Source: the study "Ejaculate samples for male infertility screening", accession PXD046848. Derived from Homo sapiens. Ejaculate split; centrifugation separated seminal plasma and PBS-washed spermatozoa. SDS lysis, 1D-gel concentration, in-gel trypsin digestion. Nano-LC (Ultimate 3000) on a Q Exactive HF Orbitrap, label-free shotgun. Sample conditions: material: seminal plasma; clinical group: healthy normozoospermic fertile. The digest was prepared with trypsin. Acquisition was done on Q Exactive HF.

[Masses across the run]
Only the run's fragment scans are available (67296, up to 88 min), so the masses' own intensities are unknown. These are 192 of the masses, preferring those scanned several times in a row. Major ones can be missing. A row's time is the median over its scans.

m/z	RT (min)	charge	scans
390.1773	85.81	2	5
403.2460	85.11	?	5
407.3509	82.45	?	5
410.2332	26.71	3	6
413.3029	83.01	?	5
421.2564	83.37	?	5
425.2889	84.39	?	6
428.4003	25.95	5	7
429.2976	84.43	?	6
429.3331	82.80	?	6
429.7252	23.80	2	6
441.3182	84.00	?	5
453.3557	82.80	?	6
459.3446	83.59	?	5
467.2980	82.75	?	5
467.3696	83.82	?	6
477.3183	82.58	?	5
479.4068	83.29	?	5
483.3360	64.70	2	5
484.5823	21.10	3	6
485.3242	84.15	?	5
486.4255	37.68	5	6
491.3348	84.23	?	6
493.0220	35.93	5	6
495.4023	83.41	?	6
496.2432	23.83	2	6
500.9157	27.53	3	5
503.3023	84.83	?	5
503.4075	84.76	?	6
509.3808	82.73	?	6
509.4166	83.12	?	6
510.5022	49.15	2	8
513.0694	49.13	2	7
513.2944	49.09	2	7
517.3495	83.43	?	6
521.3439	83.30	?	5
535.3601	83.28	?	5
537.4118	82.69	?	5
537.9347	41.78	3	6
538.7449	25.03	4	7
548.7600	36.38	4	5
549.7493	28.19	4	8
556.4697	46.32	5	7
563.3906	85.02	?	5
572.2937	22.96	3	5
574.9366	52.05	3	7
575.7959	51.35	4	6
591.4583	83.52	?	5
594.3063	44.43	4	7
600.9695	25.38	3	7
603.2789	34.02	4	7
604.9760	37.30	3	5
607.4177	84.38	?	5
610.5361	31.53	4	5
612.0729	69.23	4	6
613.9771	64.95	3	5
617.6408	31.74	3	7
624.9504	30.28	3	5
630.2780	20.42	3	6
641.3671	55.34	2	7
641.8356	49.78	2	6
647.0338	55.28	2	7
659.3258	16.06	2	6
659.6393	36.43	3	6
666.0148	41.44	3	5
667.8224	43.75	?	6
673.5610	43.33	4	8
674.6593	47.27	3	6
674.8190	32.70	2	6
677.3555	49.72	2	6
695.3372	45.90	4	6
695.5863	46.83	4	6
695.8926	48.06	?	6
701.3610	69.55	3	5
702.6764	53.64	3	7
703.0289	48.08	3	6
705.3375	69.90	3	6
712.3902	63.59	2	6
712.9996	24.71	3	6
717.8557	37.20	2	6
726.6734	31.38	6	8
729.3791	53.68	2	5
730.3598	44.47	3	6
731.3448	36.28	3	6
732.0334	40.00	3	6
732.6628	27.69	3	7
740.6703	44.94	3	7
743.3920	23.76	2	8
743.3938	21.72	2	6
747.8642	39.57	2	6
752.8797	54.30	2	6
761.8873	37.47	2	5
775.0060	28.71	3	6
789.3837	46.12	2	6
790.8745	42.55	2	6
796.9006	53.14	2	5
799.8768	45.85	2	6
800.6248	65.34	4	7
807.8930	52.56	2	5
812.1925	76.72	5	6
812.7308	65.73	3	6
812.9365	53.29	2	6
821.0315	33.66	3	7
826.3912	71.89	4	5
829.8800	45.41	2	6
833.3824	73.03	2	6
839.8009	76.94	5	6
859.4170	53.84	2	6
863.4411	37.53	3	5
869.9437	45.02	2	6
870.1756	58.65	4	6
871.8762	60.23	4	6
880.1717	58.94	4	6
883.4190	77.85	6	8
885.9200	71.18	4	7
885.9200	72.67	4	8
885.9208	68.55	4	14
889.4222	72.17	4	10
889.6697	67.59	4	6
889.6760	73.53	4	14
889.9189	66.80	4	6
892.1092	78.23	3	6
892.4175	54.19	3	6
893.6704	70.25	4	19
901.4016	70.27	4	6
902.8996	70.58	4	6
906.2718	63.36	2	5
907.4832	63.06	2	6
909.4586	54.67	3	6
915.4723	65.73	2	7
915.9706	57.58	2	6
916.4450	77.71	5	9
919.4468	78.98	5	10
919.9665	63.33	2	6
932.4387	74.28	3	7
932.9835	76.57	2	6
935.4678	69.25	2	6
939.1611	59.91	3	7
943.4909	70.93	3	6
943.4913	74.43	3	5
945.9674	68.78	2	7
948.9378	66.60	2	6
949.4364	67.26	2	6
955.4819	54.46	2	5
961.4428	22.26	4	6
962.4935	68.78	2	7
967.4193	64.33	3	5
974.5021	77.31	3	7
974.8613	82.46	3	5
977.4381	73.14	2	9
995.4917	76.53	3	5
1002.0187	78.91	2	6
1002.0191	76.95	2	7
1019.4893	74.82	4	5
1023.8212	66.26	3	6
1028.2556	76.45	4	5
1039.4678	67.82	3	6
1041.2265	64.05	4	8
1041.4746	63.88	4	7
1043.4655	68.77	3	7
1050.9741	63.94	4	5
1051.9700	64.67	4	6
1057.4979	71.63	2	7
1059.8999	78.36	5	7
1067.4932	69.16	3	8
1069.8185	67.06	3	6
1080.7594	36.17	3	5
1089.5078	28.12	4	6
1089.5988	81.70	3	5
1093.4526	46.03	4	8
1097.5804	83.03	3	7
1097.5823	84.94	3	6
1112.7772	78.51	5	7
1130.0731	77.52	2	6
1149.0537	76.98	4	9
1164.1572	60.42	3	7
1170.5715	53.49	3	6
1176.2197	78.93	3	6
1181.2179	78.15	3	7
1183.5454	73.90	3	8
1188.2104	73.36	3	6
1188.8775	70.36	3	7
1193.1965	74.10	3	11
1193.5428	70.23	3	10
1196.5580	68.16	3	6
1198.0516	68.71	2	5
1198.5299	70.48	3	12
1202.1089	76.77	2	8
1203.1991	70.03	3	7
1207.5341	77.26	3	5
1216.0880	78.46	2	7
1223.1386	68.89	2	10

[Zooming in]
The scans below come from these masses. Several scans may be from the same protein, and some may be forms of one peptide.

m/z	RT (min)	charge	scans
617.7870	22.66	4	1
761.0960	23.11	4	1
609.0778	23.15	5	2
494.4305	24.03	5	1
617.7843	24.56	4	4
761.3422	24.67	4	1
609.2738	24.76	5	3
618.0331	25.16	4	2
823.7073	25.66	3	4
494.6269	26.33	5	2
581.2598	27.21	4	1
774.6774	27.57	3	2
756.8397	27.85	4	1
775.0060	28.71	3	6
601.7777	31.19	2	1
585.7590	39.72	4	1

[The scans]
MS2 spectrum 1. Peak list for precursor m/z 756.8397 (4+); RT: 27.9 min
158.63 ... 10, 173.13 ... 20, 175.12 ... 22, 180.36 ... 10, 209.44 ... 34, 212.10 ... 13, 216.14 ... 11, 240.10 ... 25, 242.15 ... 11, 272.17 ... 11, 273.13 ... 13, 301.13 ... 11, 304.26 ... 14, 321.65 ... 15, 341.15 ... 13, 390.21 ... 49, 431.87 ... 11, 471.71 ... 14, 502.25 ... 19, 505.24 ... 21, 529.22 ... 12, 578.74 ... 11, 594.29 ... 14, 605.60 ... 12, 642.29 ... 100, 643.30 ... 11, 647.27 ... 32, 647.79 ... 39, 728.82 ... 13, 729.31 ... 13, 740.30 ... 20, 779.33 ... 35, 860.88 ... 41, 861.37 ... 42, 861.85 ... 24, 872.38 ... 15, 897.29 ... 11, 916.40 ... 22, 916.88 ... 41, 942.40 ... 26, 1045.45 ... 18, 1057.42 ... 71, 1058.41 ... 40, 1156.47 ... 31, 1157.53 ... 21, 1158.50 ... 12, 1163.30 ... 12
First choice: (-17.03)-QQTESKGSFSIQYTYHVDANDHDQSR
ID confidence: near certain, 99%
Runners-up: none in contention
Marked peaks: y5+ at 642.29, y9+ at 1057.42, y3+ at 390.21, y14++ at 860.88, y13++ at 779.33, y11++ at 647.27, y8+ at 942.40, b2+ at 240.10, y15-NH3++ at 916.40, y1+ at 175.12, y4+ at 505.24, y6-NH3+ at 740.30, b10-H2O+ at 1045.45, y5++ at 321.65, y8++ at 471.71, b3+ at 341.15, a2+ at 212.10, y12++ at 728.82, internal-YH-CO at 273.13, y9++ at 529.22, y10++ at 578.74, internal-YH at 301.13, internal-IQ at 242.15

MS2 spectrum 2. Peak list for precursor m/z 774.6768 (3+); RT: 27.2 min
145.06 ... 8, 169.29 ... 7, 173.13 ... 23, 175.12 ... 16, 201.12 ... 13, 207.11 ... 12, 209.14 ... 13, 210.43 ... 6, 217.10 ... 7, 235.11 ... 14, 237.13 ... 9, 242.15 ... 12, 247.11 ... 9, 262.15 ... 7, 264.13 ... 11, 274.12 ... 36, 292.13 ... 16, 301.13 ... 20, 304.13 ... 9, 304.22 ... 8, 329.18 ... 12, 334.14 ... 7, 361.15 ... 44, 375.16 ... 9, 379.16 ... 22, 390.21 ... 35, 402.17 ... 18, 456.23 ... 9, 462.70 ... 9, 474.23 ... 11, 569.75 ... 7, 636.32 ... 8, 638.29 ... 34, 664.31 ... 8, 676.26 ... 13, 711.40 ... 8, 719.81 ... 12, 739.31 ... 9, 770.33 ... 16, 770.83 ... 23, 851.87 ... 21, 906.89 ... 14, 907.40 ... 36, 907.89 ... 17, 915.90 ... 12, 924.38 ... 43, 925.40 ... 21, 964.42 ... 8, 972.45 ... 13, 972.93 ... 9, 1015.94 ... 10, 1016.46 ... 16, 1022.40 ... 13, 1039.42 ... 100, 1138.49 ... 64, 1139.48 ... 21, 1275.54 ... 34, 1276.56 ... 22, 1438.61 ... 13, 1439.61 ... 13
First choice: GSFSIQYTYHVDAND(-18.01)HDQSR
ID confidence: toss-up, 45%
Runners-up: GSFSIQYTYHVDANDHD(-18.01)QSR - toss-up, 45%
Positional isomers that this scan does not fully resolve.
Marked peaks under the best match: y9+ at 1039.42, y10+ at 1138.49, b4-H2O+ at 361.15, y8+ at 924.38, b3-H2O+ at 274.12, y15-NH3++ at 907.40, y3+ at 390.21, y11+ at 1275.54, y11++ at 638.29, internal-SI-CO at 173.13, y13++ isotope at 770.83, b4+ at 379.16, y14++ at 851.87, internal-YH at 301.13, internal-TYH at 402.17, b3+ at 292.13, y13++ at 770.33, y1+ at 175.12, y15-H2O++ at 906.89, internal-SF at 235.11, y16++ at 972.45, y9-NH3+ at 1022.40, internal-SI at 201.12, internal-HV-CO at 209.14, y12+ isotope at 1439.61, y12+ at 1438.61, internal-SF-CO at 207.11, y12++ at 719.81, internal-IQ at 242.15, y15++ at 915.90, internal-SIQ at 329.18, b5-H2O+ at 474.23, a3+ at 264.13, y17++ at 1015.94, y6+ at 739.31, internal-HV at 237.13, y8++ at 462.70, b2+ at 145.06, y10++ at 569.75, internal-SF-H2O at 217.10, y2+ at 262.15

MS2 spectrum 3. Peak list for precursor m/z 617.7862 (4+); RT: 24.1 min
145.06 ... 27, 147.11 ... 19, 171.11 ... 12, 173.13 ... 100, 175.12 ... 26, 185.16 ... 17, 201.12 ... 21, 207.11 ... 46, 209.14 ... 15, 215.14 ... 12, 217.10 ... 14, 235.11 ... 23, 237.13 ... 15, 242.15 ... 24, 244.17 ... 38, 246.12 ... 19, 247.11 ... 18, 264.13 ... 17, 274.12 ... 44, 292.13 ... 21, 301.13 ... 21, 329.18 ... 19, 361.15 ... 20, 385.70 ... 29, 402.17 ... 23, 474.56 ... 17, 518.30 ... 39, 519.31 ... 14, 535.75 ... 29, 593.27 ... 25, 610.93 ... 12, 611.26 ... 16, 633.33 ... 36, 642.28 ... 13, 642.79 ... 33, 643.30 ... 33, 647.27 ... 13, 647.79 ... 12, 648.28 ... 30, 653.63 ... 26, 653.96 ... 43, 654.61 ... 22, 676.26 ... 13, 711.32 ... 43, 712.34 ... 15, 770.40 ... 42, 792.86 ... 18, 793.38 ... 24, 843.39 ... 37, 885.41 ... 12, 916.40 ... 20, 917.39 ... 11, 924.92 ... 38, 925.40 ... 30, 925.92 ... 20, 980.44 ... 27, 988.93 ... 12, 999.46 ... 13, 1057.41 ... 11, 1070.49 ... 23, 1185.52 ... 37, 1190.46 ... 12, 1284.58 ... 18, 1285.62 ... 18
First choice: GSFSIQYTYHVDANDHDQSRK
ID confidence: near certain, 99%
Runners-up: none in contention
Marked peaks: internal-SI-CO at 173.13, internal-SF-CO at 207.11, b3-H2O+ at 274.12, y12++ at 711.32, y6+ at 770.40, y4+ at 518.30, y15++ at 924.92, y10+ at 1185.52, y14++ at 843.39, y5+ at 633.33, y11++ isotope at 643.30, y11++ at 642.79, y6++ at 385.70, y9++ at 535.75, b2+ at 145.06, y16-NH3++ at 980.44, y10++ at 593.27, internal-SF at 235.11, internal-TYH at 402.17, y9+ at 1070.49, internal-YH at 301.13, internal-SI at 201.12, b3+ at 292.13, b4-H2O+ at 361.15, y15-NH3++ at 916.40, y1+ at 147.11, internal-SIQ at 329.18, y11+ at 1284.58, y13++ at 792.86, a3+ at 264.13, y12+++ at 474.56, internal-HV at 237.13, internal-HV-CO at 209.14, y8+ at 999.46, y16++ at 988.93, y7+ at 885.41

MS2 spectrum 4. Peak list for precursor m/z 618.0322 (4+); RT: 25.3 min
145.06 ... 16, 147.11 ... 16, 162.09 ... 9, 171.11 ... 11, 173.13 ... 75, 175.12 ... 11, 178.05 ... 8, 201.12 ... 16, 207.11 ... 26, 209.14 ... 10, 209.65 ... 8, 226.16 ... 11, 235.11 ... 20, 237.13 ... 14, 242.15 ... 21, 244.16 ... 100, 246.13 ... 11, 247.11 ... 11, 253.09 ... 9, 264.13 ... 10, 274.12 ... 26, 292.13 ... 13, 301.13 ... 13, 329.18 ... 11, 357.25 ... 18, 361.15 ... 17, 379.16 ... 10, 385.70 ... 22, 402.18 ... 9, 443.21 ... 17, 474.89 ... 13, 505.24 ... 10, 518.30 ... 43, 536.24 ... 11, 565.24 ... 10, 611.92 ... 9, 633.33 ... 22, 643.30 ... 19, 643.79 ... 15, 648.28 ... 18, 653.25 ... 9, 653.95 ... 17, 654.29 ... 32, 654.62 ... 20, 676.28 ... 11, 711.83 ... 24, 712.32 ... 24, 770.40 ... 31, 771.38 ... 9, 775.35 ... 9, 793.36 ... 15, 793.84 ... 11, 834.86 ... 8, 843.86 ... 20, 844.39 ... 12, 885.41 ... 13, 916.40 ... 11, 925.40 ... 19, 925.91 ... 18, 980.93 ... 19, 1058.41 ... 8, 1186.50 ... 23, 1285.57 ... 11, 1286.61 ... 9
Against scan 3, the neutral mass is about 0.98 Da heavier. The peaks in common include that scan's b2+, b3+, y1+, y4+, y5+, y6+, y6++ and y7+. Moved by the same mass, divided by the ion's charge: that scan's y9++ to 536.24, y10+ to 1186.50, y11+ to 1285.57, y11++ to 643.30, y12++ to 711.83.
First choice: GSFSIQYTYHVDAN(+0.98)DHDQSRK
ID confidence: near certain, 98%
Runners-up: none in contention
Marked peaks: internal-SI-CO at 173.13, y4+ at 518.30, y6+ at 770.40, internal-SF-CO at 207.11, b3-H2O+ at 274.12, y12++ at 711.83, y10+ at 1186.50, y6++ at 385.70, y5+ at 633.33, internal-IQ at 242.15, internal-SF at 235.11, y14++ at 843.86, y16-NH3++ at 980.93, y15++ at 925.40, y11++ at 643.30, b4-H2O+ at 361.15, y7++ at 443.21, b2+ at 145.06, y1+ at 147.11, internal-SI at 201.12, y13++ at 793.36, internal-HV at 237.13, b3+ at 292.13, y12+++ at 474.89, y7+ at 885.41, internal-YH at 301.13, y11+ at 1285.57, y15-H2O++ at 916.40, y9++ at 536.24, internal-SIQ at 329.18, internal-YTYH at 565.24, a3+ at 264.13, internal-HV-CO at 209.14, b4+ at 379.16, internal-DH at 253.09, y14-H2O++ at 834.86

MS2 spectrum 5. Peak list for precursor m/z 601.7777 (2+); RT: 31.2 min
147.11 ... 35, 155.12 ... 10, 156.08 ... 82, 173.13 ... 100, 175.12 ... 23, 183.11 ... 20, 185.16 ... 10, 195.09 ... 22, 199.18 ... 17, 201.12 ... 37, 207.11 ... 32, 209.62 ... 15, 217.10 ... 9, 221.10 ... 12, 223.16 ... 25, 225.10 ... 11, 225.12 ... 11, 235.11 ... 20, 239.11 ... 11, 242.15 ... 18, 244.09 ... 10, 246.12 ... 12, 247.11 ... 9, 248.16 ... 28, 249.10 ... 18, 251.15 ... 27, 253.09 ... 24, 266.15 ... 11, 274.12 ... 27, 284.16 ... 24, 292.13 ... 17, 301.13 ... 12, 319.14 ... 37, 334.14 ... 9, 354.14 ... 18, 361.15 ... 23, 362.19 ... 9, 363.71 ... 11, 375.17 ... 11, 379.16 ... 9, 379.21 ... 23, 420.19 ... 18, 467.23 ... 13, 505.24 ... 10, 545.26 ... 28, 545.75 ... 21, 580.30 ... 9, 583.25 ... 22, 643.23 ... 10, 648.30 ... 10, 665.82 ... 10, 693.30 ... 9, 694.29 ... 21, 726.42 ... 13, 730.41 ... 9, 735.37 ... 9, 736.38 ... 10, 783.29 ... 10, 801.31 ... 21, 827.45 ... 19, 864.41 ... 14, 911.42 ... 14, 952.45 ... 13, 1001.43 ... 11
First choice: GSFSIQYTYH
ID confidence: near certain, 99%
Runners-up: none in contention
Marked peaks: y1+ at 156.08, y2+ at 319.14, b3-H2O+ at 274.12, b4-H2O+ at 361.15, y4+ at 583.25, y5-NH3+ at 694.29, y3+ at 420.19, b3+ at 292.13, y7+ at 911.42, y2-H2O+ at 301.13, b4+ at 379.16, y5-H2O+ at 693.30

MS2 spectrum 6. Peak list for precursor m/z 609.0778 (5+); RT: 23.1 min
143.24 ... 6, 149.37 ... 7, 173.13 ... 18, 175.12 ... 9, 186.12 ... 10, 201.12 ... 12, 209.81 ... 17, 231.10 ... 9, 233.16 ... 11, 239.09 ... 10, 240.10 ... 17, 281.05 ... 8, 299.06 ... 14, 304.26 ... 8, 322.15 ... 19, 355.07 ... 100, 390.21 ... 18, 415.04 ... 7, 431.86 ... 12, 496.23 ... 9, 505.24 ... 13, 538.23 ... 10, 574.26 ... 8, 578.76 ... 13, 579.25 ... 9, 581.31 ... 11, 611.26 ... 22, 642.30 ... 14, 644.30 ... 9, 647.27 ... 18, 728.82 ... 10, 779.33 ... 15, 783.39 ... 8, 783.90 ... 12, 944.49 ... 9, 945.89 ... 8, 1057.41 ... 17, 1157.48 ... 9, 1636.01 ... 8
Relative to scan 1, this peptide measures about 17.02 Da heavier. Shared peaks include scan 1's y1+, y3+, y4+, y5+, y9+, y11++, y12++ and y13++.
First choice: QQTESKGSFSIQYTYHVDANDHDQSR
ID confidence: very likely, 90%
Runners-up: none in contention
Marked peaks: y11++ at 647.27, y3+ at 390.21, y9+ at 1057.41, b2-NH3+ at 240.10, y13++ at 779.33, y5+ at 642.30, y4+ at 505.24, y10++ at 578.76, y11+++ at 431.86, y12++ at 728.82, y1+ at 175.12, b5+ at 574.26

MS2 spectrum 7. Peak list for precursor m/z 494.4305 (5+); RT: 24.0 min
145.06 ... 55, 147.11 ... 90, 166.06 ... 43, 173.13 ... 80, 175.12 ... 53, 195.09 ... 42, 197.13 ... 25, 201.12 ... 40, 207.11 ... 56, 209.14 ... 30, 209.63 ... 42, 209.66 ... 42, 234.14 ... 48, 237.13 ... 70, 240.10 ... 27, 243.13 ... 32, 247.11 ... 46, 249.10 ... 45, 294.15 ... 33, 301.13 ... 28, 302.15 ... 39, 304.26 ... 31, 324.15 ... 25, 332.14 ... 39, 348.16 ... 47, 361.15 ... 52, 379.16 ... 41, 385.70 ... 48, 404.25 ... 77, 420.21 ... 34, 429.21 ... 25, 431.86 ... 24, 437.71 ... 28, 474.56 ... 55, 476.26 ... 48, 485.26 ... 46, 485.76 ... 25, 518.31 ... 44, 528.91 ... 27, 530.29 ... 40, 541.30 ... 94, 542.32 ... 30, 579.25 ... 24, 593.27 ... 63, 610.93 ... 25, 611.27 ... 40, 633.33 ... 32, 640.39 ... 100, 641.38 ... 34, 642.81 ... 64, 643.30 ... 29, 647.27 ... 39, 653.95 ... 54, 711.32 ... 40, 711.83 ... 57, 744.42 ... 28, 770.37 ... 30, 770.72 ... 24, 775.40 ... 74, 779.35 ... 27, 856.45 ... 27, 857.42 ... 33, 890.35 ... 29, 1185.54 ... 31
Same neutral mass as scan 3, in a different charge state and at about the same time. Shared peaks include that scan's y1+, y5+, y6++, y10+, y10++, y11++, y12++ and y12+++.
First choice: GSFSIQYTYHVDANDHDQSRK
ID confidence: near certain, 99%
Runners-up: none in contention
Marked peaks: y1+ at 147.11, y11++ at 642.81, y10++ at 593.27, y12+++ at 474.56, b2+ at 145.06, b4-H2O+ at 361.15, y6++ at 385.70, y4+ at 518.31, b4+ at 379.16, y12++ at 711.32, y5+ at 633.33, y10+ at 1185.54, y13+++ at 528.91

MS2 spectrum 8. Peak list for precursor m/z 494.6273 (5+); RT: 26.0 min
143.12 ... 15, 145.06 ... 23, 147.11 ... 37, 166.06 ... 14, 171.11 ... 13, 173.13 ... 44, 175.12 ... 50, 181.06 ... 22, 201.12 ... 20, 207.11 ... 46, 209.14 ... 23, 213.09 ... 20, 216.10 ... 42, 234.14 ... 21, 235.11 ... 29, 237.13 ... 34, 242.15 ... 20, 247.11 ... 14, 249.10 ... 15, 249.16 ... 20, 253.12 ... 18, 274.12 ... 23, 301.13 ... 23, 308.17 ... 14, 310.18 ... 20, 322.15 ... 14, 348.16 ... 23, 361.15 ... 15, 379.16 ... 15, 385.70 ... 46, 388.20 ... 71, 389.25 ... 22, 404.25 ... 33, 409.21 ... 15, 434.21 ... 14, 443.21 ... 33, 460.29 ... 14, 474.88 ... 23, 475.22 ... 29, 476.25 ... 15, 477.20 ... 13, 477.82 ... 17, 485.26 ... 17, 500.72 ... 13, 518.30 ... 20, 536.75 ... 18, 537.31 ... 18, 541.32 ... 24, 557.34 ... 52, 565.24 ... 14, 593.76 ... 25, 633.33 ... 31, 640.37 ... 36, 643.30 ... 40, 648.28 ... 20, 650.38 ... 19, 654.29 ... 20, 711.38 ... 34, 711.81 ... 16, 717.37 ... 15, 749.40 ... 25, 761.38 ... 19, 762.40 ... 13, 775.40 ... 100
The same neutral mass as scan 4, at another charge. The peaks in common include that scan's b4+, y1+, y4+, y5+, y6++, y7++, y11++ and y12+++.
First choice: GSFSIQYTYHVDAN(+0.98)DHDQSRK
ID confidence: near certain, 98%
Runners-up: none in contention
Marked peaks: y6++ at 385.70, y11++ at 643.30, y1+ at 147.11, y7++ at 443.21, y5+ at 633.33, y10++ at 593.76, b3-H2O+ at 274.12, b2+ at 145.06, y12+++ at 474.88, y4+ at 518.30, y12++ at 711.81, b4+ at 379.16, b4-H2O+ at 361.15, internal-FSIQ at 476.25, y7-H2O++ at 434.21, y5-H2O++ at 308.17, internal-YTYH at 565.24, y8++ at 500.72

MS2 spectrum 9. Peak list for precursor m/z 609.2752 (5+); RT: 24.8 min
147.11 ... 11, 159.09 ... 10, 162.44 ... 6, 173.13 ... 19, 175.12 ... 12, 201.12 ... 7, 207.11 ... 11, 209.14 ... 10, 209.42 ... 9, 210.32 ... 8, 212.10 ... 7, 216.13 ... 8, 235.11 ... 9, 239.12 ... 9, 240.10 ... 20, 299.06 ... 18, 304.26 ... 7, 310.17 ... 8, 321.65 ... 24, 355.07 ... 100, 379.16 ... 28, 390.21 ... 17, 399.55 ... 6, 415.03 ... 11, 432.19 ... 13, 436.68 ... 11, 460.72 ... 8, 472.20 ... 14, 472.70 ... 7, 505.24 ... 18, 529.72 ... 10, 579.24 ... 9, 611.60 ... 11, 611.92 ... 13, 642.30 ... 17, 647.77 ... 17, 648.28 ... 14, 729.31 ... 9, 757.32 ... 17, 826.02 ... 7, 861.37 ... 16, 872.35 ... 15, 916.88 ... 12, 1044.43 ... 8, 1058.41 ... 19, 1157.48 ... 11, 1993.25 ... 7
Relative to scan 6, this peptide measures about 0.99 Da heavier. Shared peaks include that scan's y1+, y3+, y4+ and y5+. Moved by the same mass, divided by the ion's charge: scan 6's y9+ to 1058.41, y11++ to 647.77, y11+++ to 432.19, y12++ to 729.31.
First choice: QQTESKGSFSIQYTYHVDAN(+0.98)DHDQSR
ID confidence: very likely, 90%
Runners-up: none in contention
Marked peaks: y6++ at 379.16, y5++ at 321.65, b2-NH3+ at 240.10, internal-SI-CO at 173.13, y9+ at 1058.41, y4+ at 505.24, y5+ at 642.30, y11++ at 647.77, y6+ at 757.32, y3+ at 390.21, y14++ at 861.37, y7+ at 872.35, y8++ at 472.20, y11+++ at 432.19, y15-NH3++ at 916.88, y1+ at 175.12, y7++ at 436.68, y10+ at 1157.48, internal-SF-CO at 207.11, y9++ at 529.72, y12++ at 729.31, internal-SF at 235.11, b2-H2O+ at 239.12, y10++ at 579.24, internal-SK at 216.13, internal-SI at 201.12

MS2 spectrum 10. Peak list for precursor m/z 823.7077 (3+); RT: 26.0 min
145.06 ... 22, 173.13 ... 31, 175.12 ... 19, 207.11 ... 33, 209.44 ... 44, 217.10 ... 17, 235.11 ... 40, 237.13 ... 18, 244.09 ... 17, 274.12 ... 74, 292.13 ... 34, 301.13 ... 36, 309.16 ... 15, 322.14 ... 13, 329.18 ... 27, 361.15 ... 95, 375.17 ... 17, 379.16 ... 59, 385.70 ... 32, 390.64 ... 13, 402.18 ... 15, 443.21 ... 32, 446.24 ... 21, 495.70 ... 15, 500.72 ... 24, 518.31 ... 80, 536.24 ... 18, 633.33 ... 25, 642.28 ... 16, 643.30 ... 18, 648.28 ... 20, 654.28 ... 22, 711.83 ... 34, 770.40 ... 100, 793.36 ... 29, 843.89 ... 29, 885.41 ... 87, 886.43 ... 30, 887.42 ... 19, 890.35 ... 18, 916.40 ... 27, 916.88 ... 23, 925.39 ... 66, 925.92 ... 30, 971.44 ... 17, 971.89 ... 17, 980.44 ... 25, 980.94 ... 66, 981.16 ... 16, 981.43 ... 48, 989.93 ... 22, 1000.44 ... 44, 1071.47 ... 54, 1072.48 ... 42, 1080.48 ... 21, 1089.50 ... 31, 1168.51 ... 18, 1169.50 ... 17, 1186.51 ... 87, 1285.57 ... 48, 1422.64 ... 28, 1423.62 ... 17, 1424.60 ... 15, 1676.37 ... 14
The same neutral mass as scan 8, at another charge and at about the same time. Shared peaks include that scan's b2+, b4+, y5+, y6++, y7++, y8++ and y11++.
First choice: GSFSIQYTYHVDAN(+0.98)DHDQSRK
ID confidence: near certain, 99%
Runners-up: none in contention
Marked peaks: y6+ at 770.40, b4-H2O+ at 361.15, y7+ at 885.41, y10+ at 1186.51, y4+ at 518.31, b3-H2O+ at 274.12, y16-NH3++ at 980.94, y15++ at 925.39, b4+ at 379.16, y9+ at 1071.47, y11+ at 1285.57, y8+ at 1000.44, internal-SF at 235.11, internal-YH at 301.13, y12++ at 711.83, b3+ at 292.13, internal-SF-CO at 207.11, y7++ at 443.21, y6++ at 385.70, y18++ at 1089.50, y13++ at 793.36, y14++ at 843.89, y12+ at 1422.64, internal-SIQ at 329.18, y15-H2O++ at 916.40, y5+ at 633.33, y16-H2O++ at 980.44, y8++ at 500.72, y15-NH3++ at 916.88, b2+ at 145.06, y18-H2O++ at 1080.48, y9++ at 536.24, y11++ at 643.30, internal-HV at 237.13, y10-H2O+ at 1168.51, internal-SF-H2O at 217.10, y10-NH3+ at 1169.50, internal-DQ at 244.09

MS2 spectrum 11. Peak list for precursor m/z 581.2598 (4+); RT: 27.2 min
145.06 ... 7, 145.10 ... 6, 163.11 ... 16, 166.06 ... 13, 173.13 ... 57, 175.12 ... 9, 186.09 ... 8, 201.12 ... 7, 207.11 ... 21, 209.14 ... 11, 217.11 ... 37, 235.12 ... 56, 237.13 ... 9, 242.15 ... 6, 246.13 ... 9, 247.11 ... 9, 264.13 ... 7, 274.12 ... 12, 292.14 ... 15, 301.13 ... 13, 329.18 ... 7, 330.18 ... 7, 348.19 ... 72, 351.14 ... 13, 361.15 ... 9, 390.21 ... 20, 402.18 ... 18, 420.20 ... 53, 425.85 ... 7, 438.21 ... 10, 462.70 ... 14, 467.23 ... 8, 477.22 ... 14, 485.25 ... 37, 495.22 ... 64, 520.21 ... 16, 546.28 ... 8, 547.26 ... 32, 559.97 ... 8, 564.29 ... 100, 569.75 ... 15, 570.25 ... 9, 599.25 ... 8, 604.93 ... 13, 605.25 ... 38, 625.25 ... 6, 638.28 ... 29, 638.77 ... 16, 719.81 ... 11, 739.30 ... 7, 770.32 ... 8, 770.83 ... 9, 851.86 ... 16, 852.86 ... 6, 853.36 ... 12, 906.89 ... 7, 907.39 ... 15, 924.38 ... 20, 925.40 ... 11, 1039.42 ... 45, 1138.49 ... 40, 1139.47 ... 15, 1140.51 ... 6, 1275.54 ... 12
First choice: GSFSIQYTYHVDAND(-18.01)HDQSR
ID confidence: toss-up, 45%
Runners-up: GSFSIQYTYHVDANDHD(-18.01)QSR - toss-up, 45%
Positional isomers that this scan does not fully resolve.
Marked peaks under the best match: y9+ at 1039.42, y10+ at 1138.49, y11++ at 638.28, y8+ at 924.38, y3+ at 390.21, y14++ at 851.86, y9++ at 520.21, y10++ at 569.75, y15-NH3++ at 907.39, y8++ at 462.70, b3-H2O+ at 274.12, y7+ at 853.36, y11+ at 1275.54, y12++ at 719.81, b4-H2O+ at 361.15, y6+++ at 247.11, y13++ isotope at 770.83, y1+ at 175.12, y13++ at 770.32, internal-SIQ at 329.18, y6+ at 739.30, y11+++ at 425.85, a3+ at 264.13, y15-H2O++ at 906.89, b2+ at 145.06

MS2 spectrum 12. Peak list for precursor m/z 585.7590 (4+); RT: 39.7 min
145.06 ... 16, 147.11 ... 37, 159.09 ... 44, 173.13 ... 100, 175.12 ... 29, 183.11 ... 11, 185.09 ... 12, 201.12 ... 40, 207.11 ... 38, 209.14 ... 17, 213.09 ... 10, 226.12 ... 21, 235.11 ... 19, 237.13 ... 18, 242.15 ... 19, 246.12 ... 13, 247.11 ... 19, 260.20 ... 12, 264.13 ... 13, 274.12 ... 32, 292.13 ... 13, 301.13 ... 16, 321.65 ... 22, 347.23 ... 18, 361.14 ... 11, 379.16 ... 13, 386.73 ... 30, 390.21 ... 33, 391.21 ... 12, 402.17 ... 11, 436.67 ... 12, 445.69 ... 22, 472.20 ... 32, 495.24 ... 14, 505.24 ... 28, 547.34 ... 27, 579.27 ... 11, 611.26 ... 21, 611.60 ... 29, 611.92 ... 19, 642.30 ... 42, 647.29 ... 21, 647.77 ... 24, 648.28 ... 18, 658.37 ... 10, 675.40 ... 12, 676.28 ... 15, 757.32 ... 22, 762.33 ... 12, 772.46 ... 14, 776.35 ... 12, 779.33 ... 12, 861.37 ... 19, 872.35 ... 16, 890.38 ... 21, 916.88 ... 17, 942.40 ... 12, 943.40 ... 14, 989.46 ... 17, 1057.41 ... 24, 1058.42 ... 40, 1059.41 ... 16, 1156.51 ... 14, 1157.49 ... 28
Compared with scan 3, the neutral mass is about 128.11 Da lighter. Recurring here: that scan's b2+ and b3+. Moved by the same mass, divided by the ion's charge: that scan's y6+ to 642.30 (y5+ here), y7+ to 757.32 (y6+ here), y9+ to 942.40 (y8+ here), y10+ to 1057.41 (y9+ here), y14++ to 779.33 (y13++ here).
First choice: GSFSIQYTYHVDANDHDQSR
ID confidence: very likely, 90%
Runners-up: none in contention
Marked peaks: y5+ at 642.30, y3+ at 390.21, b3-H2O+ at 274.12, y1+ at 175.12, y4+ at 505.24, y9+ at 1057.41, y5++ at 321.65, y6+ at 757.32, y11++ at 647.29, b2+ at 145.06, y10+ at 1156.51, a3+ at 264.13, b3+ at 292.13, b4+ at 379.16, y8+ at 942.40, y13++ at 779.33, b4-H2O+ at 361.14

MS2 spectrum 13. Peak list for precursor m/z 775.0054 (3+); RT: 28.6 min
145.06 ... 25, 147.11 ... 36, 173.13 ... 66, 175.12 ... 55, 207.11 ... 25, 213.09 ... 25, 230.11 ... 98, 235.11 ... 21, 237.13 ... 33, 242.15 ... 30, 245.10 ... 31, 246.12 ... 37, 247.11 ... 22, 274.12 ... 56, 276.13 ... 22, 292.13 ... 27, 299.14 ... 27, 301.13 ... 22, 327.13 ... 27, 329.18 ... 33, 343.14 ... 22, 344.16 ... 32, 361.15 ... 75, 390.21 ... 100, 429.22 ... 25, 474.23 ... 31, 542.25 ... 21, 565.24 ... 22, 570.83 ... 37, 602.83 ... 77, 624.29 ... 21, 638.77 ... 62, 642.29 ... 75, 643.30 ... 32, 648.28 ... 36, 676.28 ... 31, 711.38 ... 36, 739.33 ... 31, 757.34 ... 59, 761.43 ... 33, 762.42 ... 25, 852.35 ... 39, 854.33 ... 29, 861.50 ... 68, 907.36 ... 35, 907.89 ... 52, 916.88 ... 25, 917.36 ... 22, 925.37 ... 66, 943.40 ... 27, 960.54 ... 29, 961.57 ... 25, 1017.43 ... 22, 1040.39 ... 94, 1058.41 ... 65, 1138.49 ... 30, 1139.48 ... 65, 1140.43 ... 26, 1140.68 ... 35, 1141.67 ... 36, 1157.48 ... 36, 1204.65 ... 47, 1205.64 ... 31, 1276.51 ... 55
Relative to scan 12, this peptide measures about 17.01 Da lighter. Recurring here: that scan's b2+, b3+, y1+, y3+ and y5+. Moved by the same mass: that scan's y8+ to 925.37, y9+ to 1040.39, y10+ to 1139.48.
First choice: GSFSIQYTYHVDAN(-17.03)DHDQSR
ID confidence: likely, 70%
Runners-up: none in contention
Marked peaks: y3+ at 390.21, y9+ at 1040.39, y5+ at 642.29, b4-H2O+ at 361.15, y8+ at 925.37, y10+ at 1139.48, y11++ at 638.77, b3-H2O+ at 274.12, y11+ at 1276.51, y1+ at 175.12, y15-NH3++ at 907.89, y14++ at 852.35, y8-H2O+ at 907.36, internal-SIQ at 329.18, b5-H2O+ at 474.23, y7+ at 854.33, b3+ at 292.13, b2+ at 145.06, internal-YTYH at 565.24, y5-H2O+ at 624.29

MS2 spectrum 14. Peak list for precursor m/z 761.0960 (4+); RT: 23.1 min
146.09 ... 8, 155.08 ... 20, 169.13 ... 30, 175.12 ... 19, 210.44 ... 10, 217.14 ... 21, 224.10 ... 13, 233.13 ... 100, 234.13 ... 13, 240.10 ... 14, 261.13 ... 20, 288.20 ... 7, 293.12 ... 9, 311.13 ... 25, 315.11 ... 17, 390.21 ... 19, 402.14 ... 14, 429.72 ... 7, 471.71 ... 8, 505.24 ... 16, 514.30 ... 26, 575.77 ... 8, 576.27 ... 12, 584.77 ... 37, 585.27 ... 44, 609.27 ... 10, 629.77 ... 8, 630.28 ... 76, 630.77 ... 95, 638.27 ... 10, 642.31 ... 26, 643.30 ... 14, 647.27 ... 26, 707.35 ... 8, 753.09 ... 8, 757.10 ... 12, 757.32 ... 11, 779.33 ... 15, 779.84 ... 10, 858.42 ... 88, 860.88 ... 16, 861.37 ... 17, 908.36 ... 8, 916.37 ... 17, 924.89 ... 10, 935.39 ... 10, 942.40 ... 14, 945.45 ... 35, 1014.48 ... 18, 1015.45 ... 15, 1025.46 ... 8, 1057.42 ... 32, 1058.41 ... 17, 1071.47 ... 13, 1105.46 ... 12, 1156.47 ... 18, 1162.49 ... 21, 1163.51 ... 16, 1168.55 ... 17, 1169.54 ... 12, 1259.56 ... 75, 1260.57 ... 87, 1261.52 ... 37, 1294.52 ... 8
Same neutral mass as scan 6, in a different charge state and at about the same time. The peaks in common include that scan's y1+, y3+, y4+, y5+, y9+, y11++ and y13++.
First choice: QQTESKGSFSIQYTYHVDANDHDQSR
ID confidence: very likely, 90%
Runners-up: none in contention
Marked peaks: b22-NH3++ at 1260.57, y9+ at 1057.42, y5+ at 642.31, y11++ at 647.27, y1+ at 175.12, y3+ at 390.21, y15-NH3++ at 916.37, y14++ at 860.88, y4+ at 505.24, y13++ at 779.33, b2-NH3+ at 240.10, y8+ at 942.40, y6+ at 757.32, y11-H2O++ at 638.27, y15++ at 924.89, y8++ at 471.71

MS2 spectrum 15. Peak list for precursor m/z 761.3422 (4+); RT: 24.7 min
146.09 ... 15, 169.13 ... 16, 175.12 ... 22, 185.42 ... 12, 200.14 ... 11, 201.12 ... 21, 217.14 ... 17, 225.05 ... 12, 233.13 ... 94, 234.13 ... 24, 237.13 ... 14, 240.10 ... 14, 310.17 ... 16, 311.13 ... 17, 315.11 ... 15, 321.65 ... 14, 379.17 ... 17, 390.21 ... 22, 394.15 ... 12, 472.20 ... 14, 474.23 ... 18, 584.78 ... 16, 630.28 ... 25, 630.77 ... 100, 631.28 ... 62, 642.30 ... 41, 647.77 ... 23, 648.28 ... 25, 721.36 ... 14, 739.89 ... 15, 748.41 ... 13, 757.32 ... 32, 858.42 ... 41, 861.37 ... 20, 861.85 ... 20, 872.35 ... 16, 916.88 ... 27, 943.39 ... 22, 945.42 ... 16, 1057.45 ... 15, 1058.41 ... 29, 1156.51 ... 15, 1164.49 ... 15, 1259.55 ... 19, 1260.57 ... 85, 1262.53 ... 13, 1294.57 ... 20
The same neutral mass as scan 9, at another charge and at about the same time. Shared peaks include that scan's y5++, y6+, y6++, y7+, y8++, y9+, y11++ and y14++.
First choice: QQTESKGSFSIQYTYHVDAN(+0.98)DHDQSR
ID confidence: very likely, 90%
Runners-up: none in contention
Marked peaks: b22-H2O++ at 1260.57, y5+ at 642.30, y6+ at 757.32, y9+ at 1058.41, y15-NH3++ at 916.88, y11++ at 647.77, y1+ at 175.12, y3+ at 390.21, y8+ at 943.39, y14++ at 861.37, y6++ at 379.17, y7+ at 872.35, b2-NH3+ at 240.10, y8++ at 472.20, y5++ at 321.65

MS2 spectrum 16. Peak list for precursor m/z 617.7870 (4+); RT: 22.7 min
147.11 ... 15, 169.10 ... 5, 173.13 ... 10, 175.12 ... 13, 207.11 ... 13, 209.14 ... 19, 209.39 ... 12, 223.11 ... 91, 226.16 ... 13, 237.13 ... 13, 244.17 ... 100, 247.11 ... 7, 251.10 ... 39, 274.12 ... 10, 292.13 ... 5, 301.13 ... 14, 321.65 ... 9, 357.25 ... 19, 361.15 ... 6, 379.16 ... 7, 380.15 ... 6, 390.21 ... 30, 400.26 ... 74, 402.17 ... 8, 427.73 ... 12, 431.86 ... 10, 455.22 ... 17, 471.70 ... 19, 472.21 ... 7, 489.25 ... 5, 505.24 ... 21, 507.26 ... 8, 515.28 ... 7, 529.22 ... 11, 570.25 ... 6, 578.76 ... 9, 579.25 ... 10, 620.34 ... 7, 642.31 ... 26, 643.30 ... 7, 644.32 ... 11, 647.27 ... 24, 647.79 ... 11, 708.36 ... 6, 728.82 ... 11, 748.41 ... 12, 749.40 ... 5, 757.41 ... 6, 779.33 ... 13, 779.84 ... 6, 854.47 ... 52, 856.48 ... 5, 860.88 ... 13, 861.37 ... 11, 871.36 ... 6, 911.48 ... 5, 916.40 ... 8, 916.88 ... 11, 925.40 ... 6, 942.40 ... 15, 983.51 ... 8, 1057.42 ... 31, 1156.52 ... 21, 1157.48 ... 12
Compared with scan 12, the neutral mass is about 128.11 Da heavier. The peaks in common include scan 12's y3+, y4+, y5+, y5++, y8+, y9+, y10+ and y13++.
First choice: KGSFSIQYTYHVDANDHDQSR
ID confidence: near certain, 99%
Runners-up: none in contention
Marked peaks: y9+ at 1057.42, y3+ at 390.21, y5+ at 642.31, y11++ at 647.27, y4+ at 505.24, y10+ at 1156.52, y8++ at 471.70, y8+ at 942.40, y14++ at 860.88, y13++ at 779.33, y1+ at 175.12, b7+ at 748.41, y9++ at 529.22, y12++ at 728.82, y11+++ at 431.86, y10++ at 578.76, y5++ at 321.65, b5+ at 507.26, y15-NH3++ at 916.40, y6++ at 379.16, b6+ at 620.34, y7+ at 871.36, y10-NH3++ at 570.25, b8+ at 911.48, b2-NH3+ at 169.10, b5-H2O+ at 489.25

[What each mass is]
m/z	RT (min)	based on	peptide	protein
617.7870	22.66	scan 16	KGSFSIQYTYHVDANDHDQSR	SEMG1
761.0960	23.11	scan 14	QQTESKGSFSIQYTYHVDANDHDQSR	SEMG1
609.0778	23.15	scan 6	QQTESKGSFSIQYTYHVDANDHDQSR	SEMG1
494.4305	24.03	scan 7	GSFSIQYTYHVDANDHDQSRK	SEMG1
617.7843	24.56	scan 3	GSFSIQYTYHVDANDHDQSRK	SEMG1
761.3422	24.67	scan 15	QQTESKGSFSIQYTYHVDAN(+0.98)DHDQSR	SEMG1
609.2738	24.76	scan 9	QQTESKGSFSIQYTYHVDAN(+0.98)DHDQSR	SEMG1
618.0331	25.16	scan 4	GSFSIQYTYHVDAN(+0.98)DHDQSRK	SEMG1
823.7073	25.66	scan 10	GSFSIQYTYHVDAN(+0.98)DHDQSRK	SEMG1
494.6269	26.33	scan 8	GSFSIQYTYHVDAN(+0.98)DHDQSRK	SEMG1
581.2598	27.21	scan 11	GSFSIQYTYHVDAND(-18.01)HDQSR (site uncertain)	SEMG1
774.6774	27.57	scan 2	GSFSIQYTYHVDAND(-18.01)HDQSR (site uncertain)	SEMG1
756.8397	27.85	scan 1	(-17.03)-QQTESKGSFSIQYTYHVDANDHDQSR	SEMG1
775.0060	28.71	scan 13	GSFSIQYTYHVDAN(-17.03)DHDQSR (uncertain)	SEMG1, if the peptide is right
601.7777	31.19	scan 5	GSFSIQYTYH	SEMG1
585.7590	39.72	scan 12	GSFSIQYTYHVDANDHDQSR	SEMG1

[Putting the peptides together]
- Scans 1, 2, 3, 4, 5, 6, 7, 8, 9, 10, 11, 12, 14, 15 and 16: 5 peptides of Semenogelin-1 (SEMG1, P04279). These scans cover residues 55-81 of its 462 residues. Scan 13 may belong here too.